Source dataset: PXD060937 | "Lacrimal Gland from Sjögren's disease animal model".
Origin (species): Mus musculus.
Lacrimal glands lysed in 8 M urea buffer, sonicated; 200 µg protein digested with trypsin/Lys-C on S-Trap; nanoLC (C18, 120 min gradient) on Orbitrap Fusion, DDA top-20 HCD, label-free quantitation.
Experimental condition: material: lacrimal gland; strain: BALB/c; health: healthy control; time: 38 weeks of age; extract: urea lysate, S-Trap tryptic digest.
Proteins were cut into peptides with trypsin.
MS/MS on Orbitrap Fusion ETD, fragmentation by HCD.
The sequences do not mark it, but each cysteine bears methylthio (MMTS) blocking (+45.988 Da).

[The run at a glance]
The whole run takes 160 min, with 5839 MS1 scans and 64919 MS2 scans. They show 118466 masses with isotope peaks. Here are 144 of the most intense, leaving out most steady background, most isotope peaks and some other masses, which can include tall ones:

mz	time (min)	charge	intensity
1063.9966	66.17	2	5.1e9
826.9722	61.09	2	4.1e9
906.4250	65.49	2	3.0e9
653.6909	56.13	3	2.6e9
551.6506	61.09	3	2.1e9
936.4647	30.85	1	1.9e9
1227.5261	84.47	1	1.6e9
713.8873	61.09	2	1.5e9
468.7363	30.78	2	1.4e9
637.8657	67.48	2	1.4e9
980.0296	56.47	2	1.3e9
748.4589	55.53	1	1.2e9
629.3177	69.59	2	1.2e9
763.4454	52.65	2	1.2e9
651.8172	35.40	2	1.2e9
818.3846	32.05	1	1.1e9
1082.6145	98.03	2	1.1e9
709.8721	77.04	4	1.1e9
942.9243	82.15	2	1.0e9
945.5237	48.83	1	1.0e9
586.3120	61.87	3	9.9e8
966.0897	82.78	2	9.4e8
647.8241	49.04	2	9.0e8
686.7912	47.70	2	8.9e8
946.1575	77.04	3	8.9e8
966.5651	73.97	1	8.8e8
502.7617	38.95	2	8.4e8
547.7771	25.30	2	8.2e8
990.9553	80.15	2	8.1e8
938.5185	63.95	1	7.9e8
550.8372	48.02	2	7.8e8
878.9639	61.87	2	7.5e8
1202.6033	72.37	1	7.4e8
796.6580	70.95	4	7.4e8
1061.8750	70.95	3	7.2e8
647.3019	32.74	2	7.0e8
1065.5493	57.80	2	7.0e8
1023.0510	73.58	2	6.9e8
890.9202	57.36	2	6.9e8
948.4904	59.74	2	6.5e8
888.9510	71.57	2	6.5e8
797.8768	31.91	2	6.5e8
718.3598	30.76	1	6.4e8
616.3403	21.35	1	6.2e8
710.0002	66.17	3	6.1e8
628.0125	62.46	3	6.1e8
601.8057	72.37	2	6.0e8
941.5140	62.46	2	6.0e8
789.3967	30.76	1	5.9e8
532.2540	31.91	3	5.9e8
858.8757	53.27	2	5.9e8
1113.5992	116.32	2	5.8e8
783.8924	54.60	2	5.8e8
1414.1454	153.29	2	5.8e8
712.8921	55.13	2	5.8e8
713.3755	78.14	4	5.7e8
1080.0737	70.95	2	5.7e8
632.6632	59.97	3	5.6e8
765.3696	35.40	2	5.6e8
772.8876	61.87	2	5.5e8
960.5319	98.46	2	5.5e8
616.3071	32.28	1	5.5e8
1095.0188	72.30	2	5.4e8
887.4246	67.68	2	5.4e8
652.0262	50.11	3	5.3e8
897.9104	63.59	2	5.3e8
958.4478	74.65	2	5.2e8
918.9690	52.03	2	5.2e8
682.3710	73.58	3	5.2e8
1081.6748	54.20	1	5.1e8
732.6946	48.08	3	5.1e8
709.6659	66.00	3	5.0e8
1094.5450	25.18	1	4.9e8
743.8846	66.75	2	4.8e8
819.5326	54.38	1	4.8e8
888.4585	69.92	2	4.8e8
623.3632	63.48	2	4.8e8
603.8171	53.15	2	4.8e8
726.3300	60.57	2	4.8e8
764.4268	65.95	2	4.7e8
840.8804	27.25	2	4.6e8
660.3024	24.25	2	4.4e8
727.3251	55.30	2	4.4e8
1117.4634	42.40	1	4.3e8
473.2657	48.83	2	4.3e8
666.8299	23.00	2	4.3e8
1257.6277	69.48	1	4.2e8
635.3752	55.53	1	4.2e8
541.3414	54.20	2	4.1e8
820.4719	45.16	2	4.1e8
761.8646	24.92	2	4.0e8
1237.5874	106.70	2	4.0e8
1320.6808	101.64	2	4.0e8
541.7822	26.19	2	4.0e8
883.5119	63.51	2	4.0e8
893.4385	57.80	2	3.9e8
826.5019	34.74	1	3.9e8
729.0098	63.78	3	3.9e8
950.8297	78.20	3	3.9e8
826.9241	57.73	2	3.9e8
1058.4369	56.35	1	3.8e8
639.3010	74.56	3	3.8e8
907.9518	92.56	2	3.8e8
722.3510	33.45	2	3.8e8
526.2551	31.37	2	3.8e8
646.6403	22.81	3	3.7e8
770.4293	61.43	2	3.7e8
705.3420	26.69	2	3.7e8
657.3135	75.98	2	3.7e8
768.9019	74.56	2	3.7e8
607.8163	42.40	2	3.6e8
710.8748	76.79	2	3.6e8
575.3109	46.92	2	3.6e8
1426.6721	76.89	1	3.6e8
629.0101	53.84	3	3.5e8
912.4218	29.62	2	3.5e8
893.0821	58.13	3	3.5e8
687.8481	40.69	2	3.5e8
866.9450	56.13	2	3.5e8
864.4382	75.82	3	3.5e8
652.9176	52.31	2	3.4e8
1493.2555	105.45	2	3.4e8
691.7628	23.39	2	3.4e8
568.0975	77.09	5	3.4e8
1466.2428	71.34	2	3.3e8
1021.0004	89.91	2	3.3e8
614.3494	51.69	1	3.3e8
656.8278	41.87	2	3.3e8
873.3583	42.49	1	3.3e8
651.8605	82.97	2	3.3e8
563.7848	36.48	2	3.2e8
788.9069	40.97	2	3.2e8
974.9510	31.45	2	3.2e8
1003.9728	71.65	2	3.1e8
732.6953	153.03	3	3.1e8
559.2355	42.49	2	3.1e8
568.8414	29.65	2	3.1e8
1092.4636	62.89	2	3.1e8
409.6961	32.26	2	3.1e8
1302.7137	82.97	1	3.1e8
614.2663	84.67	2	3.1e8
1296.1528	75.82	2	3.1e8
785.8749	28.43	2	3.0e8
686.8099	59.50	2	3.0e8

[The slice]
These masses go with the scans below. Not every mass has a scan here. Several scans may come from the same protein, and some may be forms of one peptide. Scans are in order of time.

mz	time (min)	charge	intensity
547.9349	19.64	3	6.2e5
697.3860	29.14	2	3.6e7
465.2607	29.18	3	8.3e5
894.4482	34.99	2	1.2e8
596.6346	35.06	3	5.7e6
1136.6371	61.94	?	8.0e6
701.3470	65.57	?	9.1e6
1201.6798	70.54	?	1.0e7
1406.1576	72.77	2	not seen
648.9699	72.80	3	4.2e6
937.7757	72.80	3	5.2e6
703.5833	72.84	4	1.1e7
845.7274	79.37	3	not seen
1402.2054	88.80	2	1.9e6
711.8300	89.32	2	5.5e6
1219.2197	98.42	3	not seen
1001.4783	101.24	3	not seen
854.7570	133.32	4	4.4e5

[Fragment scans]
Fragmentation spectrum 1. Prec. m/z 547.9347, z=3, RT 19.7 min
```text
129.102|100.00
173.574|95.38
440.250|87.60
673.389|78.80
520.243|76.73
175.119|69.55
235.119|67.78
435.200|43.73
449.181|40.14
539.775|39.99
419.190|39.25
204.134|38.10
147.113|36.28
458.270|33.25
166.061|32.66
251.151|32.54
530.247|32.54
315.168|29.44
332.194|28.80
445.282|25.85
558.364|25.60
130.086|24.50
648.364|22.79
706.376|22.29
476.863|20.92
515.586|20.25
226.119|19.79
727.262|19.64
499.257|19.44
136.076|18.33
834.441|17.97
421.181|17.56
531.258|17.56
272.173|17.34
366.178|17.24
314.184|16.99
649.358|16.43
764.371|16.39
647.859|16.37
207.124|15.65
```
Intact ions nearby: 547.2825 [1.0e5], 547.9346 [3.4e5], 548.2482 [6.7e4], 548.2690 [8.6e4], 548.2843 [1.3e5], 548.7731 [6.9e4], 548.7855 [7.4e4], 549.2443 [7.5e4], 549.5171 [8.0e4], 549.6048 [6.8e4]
First choice: PHM(+15.99)TEDNKDLIQGK
Probability: 0.99
Other contenders: none close
Peak annotations: 129.102 (y1-H2O); 130.086 (y1-NH3); 147.113 (y1); 204.134 (y2); 207.124 (a2); 235.119 (b2); 314.184 (y3-H2O); 315.168 (y3-NH3); 332.194 (y3); 445.282 (y4); 458.270 (y8 2+); 515.586 (y13 3+); 558.364 (y5); 673.389 (y6); 727.262 (b6); 764.371 (y13-NH3 2+)

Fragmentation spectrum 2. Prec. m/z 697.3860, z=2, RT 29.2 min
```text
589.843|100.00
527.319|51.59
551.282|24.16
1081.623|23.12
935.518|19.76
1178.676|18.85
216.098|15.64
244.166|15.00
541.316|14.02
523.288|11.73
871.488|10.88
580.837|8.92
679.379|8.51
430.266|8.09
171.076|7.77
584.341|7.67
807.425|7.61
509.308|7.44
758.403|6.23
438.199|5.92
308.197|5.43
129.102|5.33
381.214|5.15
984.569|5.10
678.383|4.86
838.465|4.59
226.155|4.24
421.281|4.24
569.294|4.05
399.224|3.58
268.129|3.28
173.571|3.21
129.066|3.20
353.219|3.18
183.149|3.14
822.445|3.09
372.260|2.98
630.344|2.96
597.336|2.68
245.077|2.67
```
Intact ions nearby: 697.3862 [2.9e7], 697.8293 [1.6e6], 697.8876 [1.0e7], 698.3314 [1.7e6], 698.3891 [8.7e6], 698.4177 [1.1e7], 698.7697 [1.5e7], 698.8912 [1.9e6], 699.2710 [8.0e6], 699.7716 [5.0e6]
First choice: TNPPIIQEEKPK
Probability: 0.99
Other contenders: none close
Peak annotations: 129.102 (y1-H2O); 216.098 (b2); 226.155 (y2-H2O); 244.166 (y2); 308.197 (PPI internal); 372.260 (y3); 421.281 (PPII internal); 523.288 (b5); 541.316 (y9 2+); 580.837 (y10-H2O 2+); 589.843 (y10 2+); 630.344 (y5); 678.383 (PPIIQE internal); 758.403 (y6); 871.488 (y7); 984.569 (y8); 1081.623 (y9); 1178.676 (y10)

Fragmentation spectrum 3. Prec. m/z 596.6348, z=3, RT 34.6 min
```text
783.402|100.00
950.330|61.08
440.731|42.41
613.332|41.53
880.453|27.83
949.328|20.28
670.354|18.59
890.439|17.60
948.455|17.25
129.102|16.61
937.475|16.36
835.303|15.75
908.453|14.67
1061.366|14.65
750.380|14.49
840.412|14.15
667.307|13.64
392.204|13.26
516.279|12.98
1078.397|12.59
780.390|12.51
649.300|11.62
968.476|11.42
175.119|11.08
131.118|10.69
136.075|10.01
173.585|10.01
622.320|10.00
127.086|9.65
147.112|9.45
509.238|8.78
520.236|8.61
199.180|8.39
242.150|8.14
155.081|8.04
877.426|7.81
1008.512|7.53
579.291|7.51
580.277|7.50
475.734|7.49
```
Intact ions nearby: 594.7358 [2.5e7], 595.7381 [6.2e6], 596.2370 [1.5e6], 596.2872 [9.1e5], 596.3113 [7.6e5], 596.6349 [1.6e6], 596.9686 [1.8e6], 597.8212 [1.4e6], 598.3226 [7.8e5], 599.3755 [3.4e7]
First choice: LQIQGENPGAQSVQYR
Probability: 0.90
Other contenders: none close
Peak annotations: 136.075 (imm Y); 175.119 (y1); 242.150 (b2); 783.402 (b7); 880.453 (b8); 908.453 (y8); 937.475 (b9); 1008.512 (b10)

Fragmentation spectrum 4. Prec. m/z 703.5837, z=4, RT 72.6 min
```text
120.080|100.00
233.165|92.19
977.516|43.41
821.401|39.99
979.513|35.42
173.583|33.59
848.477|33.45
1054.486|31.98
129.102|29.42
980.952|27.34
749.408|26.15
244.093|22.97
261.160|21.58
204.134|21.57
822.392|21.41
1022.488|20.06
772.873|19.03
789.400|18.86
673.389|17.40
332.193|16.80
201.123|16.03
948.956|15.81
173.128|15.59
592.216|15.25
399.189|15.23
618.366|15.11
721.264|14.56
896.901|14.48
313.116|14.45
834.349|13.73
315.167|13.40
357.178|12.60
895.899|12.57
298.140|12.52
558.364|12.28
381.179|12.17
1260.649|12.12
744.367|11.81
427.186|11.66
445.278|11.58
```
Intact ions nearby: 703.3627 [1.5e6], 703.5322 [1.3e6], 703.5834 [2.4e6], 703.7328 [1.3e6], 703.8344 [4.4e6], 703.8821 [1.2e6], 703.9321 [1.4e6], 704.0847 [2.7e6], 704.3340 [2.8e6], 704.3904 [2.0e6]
Against scan 1, this peptide measures about 1169.52 Da heavier. Shared peaks include scan 1's y2, y3, y4, y5 and y6.
First choice: FIQDSIFGLCPHM(+15.99)TEDNKDLIQGK
Probability: 0.99
Other contenders: none close
Peak annotations: 120.080 (imm F); 129.102 (y1-H2O); 173.128 (SI-CO internal); 201.123 (SI internal); 204.134 (y2); 233.165 (a2); 244.093 (QD internal); 261.160 (b2); 315.167 (y3-NH3); 332.193 (y3); 357.178 (IQD internal); 445.278 (y4); 558.364 (y5); 673.389 (y6); 772.873 (y13 2+); 789.400 (y14-CH4SO 2+); 821.401 (y14 2+); 895.899 (y15 2+); 948.956 (y17-CH4SO 2+); 980.952 (y17 2+); 1022.488 (y18-CH4SO 2+); 1054.486 (y18 2+); 1260.649 (y11)

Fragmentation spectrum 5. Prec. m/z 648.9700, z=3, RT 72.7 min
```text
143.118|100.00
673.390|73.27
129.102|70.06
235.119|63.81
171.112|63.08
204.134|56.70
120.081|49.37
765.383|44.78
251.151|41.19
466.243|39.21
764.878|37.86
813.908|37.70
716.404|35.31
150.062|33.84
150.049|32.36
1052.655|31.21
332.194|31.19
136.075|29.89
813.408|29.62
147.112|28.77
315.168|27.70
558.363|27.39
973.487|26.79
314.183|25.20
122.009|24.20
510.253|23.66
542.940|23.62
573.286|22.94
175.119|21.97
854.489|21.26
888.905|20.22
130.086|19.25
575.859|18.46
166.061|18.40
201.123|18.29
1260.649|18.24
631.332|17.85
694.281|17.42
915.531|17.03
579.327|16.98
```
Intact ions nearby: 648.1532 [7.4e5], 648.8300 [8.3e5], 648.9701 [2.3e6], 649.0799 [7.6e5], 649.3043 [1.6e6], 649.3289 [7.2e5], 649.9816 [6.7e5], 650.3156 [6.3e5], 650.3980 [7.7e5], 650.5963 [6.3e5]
Relative to scan 1, this peptide measures about 303.11 Da heavier. The peaks in common include scan 1's y1, y2, y3, y5 and y6.
First choice: GLCPHMTEDNKDLIQGK
Probability: 0.99
Other contenders: none close
Peak annotations: 129.102 (y1-H2O); 130.086 (y1-NH3); 143.118 (a2); 147.112 (y1); 171.112 (b2); 204.134 (y2); 235.119 (PH internal); 314.183 (y3-H2O); 315.168 (y3-NH3); 332.194 (y3); 558.363 (y5); 673.390 (y6); 694.281 (b12 2+); 764.878 (y13 2+); 765.383 (y13 2+ iso1); 813.408 (y14 2+); 813.908 (y14 2+ iso1); 915.531 (y8); 1260.649 (y11)

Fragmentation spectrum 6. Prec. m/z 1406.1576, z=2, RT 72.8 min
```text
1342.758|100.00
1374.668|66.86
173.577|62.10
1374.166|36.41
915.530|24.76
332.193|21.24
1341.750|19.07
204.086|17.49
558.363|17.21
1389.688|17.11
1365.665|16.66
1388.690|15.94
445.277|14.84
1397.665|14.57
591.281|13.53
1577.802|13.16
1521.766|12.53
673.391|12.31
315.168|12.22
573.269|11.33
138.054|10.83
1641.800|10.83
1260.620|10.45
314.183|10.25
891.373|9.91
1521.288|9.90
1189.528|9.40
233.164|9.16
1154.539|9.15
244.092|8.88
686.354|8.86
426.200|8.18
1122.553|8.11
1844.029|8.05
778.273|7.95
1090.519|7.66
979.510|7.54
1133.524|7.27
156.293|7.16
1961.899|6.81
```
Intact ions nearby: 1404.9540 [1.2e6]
Same neutral mass as scan 4, in a different charge state and at about the same time. Shared peaks include that scan's y3, y4, y5 and y6.
First choice: FIQDSIFGLCPHM(+15.99)TEDNKDLIQGK
Probability: 0.90
Other contenders: none close
Peak annotations: 233.164 (a2); 314.183 (y3-H2O); 315.168 (y3-NH3); 332.193 (y3); 445.277 (y4); 558.363 (y5); 573.269 (b5-H2O); 591.281 (b5); 673.391 (y6); 686.354 (b6-H2O); 891.373 (b15 2+); 915.530 (y8); 1154.539 (y20 2+); 1260.620 (y11); 1374.166 (prec-CH4SO 2+); 1374.668 (prec-CH4SO 2+ iso1); 1389.688 (y12-H2O); 1397.665 (prec-NH3 2+); 1577.802 (y14-CH4SO); 1641.800 (y14)

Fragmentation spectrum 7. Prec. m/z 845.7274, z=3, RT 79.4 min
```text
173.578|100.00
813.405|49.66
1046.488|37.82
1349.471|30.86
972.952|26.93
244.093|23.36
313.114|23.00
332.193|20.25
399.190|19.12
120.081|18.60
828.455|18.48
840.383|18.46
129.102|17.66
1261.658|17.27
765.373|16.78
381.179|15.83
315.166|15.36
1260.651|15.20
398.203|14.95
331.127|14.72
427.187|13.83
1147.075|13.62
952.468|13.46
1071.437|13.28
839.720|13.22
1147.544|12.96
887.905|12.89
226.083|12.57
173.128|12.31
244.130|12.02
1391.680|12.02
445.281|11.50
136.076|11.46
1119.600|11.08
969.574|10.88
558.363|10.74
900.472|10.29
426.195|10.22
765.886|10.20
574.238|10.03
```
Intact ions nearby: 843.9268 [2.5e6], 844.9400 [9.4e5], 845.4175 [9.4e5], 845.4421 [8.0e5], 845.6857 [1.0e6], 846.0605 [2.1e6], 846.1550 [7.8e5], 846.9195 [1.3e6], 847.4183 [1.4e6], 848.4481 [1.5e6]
Compared with scan 5, the neutral mass is about 590.27 Da heavier. Recurring here: that scan's y3, y5, y11 and y14 2+.
First choice: QDSIFGLCPHMTEDNKDLIQGK
Probability: 0.99
Other contenders: none close
Peak annotations: 120.081 (imm F); 129.102 (y1-H2O); 226.083 (b2-H2O); 244.093 (b2); 244.130 (KD internal); 313.114 (b3-H2O); 315.166 (y3-NH3); 331.127 (b3); 332.193 (y3); 426.195 (b4-H2O); 427.187 (b4-NH3); 445.281 (y4); 558.363 (y5); 813.405 (y14 2+); 839.720 (prec-H2O 3+); 887.905 (y15 2+); 972.952 (y17 2+); 1046.488 (y18 2+); 1260.651 (y11); 1261.658 (y11 iso1); 1391.680 (y12)

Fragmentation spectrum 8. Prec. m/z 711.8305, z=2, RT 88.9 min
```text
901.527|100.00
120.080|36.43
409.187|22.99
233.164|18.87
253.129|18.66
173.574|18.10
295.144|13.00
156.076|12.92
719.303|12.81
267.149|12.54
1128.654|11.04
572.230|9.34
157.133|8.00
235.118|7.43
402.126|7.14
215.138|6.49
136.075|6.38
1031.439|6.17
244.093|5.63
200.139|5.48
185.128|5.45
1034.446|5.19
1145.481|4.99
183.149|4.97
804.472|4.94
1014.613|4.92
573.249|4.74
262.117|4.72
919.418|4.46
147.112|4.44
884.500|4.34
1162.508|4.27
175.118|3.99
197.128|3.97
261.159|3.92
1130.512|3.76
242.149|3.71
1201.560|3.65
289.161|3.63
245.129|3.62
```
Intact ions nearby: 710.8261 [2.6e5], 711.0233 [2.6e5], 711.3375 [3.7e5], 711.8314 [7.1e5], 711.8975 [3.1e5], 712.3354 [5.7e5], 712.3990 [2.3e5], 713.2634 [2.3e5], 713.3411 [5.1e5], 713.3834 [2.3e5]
First choice: FIQDSIFGLCPH
Probability: 0.99
Other contenders: none close
Peak annotations: 120.080 (imm F); 156.076 (y1); 233.164 (a2); 235.118 (y2-H2O); 253.129 (y2); 261.159 (b2); 402.126 (y3); 572.230 (y5); 573.249 (y10-NH3 2+); 719.303 (y6); 919.418 (y8); 1034.446 (y9); 1145.481 (y10-NH3); 1162.508 (y10)

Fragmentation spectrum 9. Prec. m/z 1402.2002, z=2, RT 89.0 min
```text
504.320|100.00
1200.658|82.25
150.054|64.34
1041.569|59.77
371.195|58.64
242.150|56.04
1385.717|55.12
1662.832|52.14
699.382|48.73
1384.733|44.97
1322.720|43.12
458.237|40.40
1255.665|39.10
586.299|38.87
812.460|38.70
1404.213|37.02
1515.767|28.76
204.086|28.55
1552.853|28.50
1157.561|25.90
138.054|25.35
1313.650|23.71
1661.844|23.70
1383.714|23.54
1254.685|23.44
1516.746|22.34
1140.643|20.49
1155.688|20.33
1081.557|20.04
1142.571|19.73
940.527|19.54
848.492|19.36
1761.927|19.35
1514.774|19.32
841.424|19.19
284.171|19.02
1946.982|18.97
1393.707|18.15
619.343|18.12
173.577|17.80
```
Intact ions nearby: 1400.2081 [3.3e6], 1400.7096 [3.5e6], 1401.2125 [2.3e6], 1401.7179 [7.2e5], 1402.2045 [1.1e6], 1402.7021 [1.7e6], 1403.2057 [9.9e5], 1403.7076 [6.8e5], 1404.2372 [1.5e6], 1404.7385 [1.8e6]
First choice: LQELTGSEGQVFMENVTQLLQSSHK
Probability: 0.99
Other contenders: none close
Peak annotations: 242.150 (b2); 284.171 (y2); 371.195 (b3); 458.237 (y4); 586.299 (y5); 699.382 (y6); 812.460 (y7); 940.527 (y8); 1041.569 (y9); 1140.643 (y10); 1142.571 (b11); 1254.685 (y11); 1383.714 (y12); 1393.707 (prec-NH3 2+); 1514.774 (y13); 1515.767 (y13 iso1); 1661.844 (y14)

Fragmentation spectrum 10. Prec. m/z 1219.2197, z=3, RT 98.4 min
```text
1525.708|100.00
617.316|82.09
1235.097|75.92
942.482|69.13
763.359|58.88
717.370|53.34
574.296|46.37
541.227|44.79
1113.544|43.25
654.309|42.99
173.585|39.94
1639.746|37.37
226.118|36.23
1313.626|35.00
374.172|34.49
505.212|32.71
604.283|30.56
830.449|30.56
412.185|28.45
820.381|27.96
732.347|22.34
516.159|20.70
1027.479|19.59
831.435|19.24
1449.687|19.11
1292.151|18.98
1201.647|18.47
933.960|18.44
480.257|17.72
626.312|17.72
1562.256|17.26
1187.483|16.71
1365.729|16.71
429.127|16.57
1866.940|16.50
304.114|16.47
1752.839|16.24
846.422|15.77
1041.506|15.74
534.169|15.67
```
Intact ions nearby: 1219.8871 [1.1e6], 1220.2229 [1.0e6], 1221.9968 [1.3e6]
First choice: DDSESPQGEEIPFEMVLLNPDAEGNPLDHFSAR
Probability: 0.90
Other contenders: none close
Peak annotations: 226.118 (PQ internal); 304.114 (SES internal); 374.172 (PFE internal); 412.185 (PQGE internal); 429.127 (b4-H2O); 480.257 (y4); 505.212 (PFEM internal); 516.159 (b5-H2O); 534.169 (b5); 541.227 (PQGEE internal); 604.283 (PFEMV internal); 617.316 (y5); 654.309 (PQGEEI internal); 717.370 (PFEMVL internal); 732.347 (y6); 763.359 (y14 2+); 820.381 (y15 2+); 942.482 (y8); 1113.544 (y10); 1187.483 (b11); 1235.097 (y22 2+); 1313.626 (y12); 1525.708 (y14); 1639.746 (y15); 1752.839 (y16)

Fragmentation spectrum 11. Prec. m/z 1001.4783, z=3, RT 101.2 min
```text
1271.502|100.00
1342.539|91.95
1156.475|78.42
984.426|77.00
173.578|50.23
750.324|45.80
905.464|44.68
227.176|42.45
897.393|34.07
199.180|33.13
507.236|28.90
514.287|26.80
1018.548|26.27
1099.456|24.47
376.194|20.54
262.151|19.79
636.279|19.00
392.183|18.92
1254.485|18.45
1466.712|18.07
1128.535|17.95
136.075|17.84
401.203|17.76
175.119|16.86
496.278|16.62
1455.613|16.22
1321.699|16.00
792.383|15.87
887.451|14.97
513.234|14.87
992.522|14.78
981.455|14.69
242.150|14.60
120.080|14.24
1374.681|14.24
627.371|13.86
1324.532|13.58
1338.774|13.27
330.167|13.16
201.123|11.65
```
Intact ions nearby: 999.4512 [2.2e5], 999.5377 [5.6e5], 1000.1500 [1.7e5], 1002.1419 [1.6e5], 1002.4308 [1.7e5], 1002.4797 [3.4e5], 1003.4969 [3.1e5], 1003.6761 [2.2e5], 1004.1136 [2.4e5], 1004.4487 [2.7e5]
First choice: LLASEIYDILQSSNLADGDSFNEMNSR
Probability: 0.90
Other contenders: none close
Peak annotations: 120.080 (imm F); 136.075 (imm Y); 175.119 (y1); 199.180 (a2); 227.176 (b2); 242.150 (LQ internal); 262.151 (y2); 330.167 (SEI internal); 376.194 (y3); 392.183 (IYD internal); 401.203 (LASE internal); 496.278 (b5-H2O); 507.236 (y4); 514.287 (b5); 627.371 (b6); 636.279 (y5); 750.324 (y6); 887.451 (b8-H2O); 897.393 (y7); 905.464 (b8); 984.426 (y8); 1018.548 (b9); 1099.456 (y9); 1156.475 (y10); 1254.485 (y11-NH3); 1271.502 (y11); 1324.532 (y12-H2O); 1342.539 (y12); 1455.613 (y13)

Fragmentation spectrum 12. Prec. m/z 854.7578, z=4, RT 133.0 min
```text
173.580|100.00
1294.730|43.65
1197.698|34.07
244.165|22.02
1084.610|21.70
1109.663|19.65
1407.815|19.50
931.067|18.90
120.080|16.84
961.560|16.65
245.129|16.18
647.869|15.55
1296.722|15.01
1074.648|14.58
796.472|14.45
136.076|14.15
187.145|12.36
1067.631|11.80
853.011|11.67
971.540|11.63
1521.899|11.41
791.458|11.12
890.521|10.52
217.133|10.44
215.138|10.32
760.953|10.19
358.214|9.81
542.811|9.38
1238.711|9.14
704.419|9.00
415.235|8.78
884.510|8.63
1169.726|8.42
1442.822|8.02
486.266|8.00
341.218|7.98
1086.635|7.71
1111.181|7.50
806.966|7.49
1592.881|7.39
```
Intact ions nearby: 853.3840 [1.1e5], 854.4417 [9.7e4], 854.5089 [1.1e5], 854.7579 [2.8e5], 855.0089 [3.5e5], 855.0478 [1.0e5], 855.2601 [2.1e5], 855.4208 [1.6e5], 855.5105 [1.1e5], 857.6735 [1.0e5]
First choice: LTVSDWLRLLPFLGVLALLGYLAVRPFFPK picked at isotope +1
Probability: 0.99
Other contenders: none close
Peak annotations: 120.080 (imm F); 136.076 (imm Y); 187.145 (a2); 215.138 (b2); 217.133 (PF-CO internal); 244.165 (y2); 245.129 (PF internal); 341.218 (GVLA internal); 358.214 (LPF internal); 415.235 (PFLG internal); 486.266 (b8 2+); 542.811 (b9 2+); 647.869 (b11 2+); 704.419 (y12 2+); 760.953 (y13 2+); 791.458 (y6); 796.472 (y14 2+); 853.011 (y15 2+); 890.521 (y7); 931.067 (y17 2+); 961.560 (y8); 971.540 (b8); 1067.631 (y28 3+); 1074.648 (y9); 1084.610 (b9); 1109.663 (y20 2+); 1197.698 (b10); 1407.815 (y12)

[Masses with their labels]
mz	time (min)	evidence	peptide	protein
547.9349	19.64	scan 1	PHM(+15.99)TEDNKDLIQGK	Pdia3
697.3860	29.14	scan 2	TNPPIIQEEKPK	Pdia3
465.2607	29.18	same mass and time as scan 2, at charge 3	TNPPIIQEEKPK	Pdia3
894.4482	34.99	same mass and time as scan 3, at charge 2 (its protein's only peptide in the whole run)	LQIQGENPGAQSVQYR	Ucp3 (rests on one peptide)
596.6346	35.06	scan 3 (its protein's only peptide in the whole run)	LQIQGENPGAQSVQYR	Ucp3 (rests on one peptide)
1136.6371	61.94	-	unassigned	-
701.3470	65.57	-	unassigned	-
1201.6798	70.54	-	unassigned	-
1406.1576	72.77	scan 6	FIQDSIFGLCPHM(+15.99)TEDNKDLIQGK	Pdia3
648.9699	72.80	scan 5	GLCPHMTEDNKDLIQGK	Pdia3
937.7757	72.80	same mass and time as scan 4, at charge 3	FIQDSIFGLCPHM(+15.99)TEDNKDLIQGK	Pdia3
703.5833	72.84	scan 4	FIQDSIFGLCPHM(+15.99)TEDNKDLIQGK	Pdia3
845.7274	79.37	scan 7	QDSIFGLCPHMTEDNKDLIQGK	Pdia3
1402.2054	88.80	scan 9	LQELTGSEGQVFMENVTQLLQSSHK	Ciapin1
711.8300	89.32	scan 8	FIQDSIFGLCPH	Pdia3
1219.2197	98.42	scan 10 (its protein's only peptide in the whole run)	DDSESPQGEEIPFEMVLLNPDAEGNPLDHFSAR	Gpr180 (rests on one peptide)
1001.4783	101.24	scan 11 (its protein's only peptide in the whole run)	LLASEIYDILQSSNLADGDSFNEMNSR	Armc1 (rests on one peptide)
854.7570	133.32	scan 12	LTVSDWLRLLPFLGVLALLGYLAVRPFFPK picked at isotope +1	Cisd2

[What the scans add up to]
- Scans 1, 2, 4, 5, 6, 7 and 8: 6 peptides of Protein disulfide-isomerase A3 (Pdia3, P27773). These scans cover residues 235-258 and 485-496 of its 505 residues.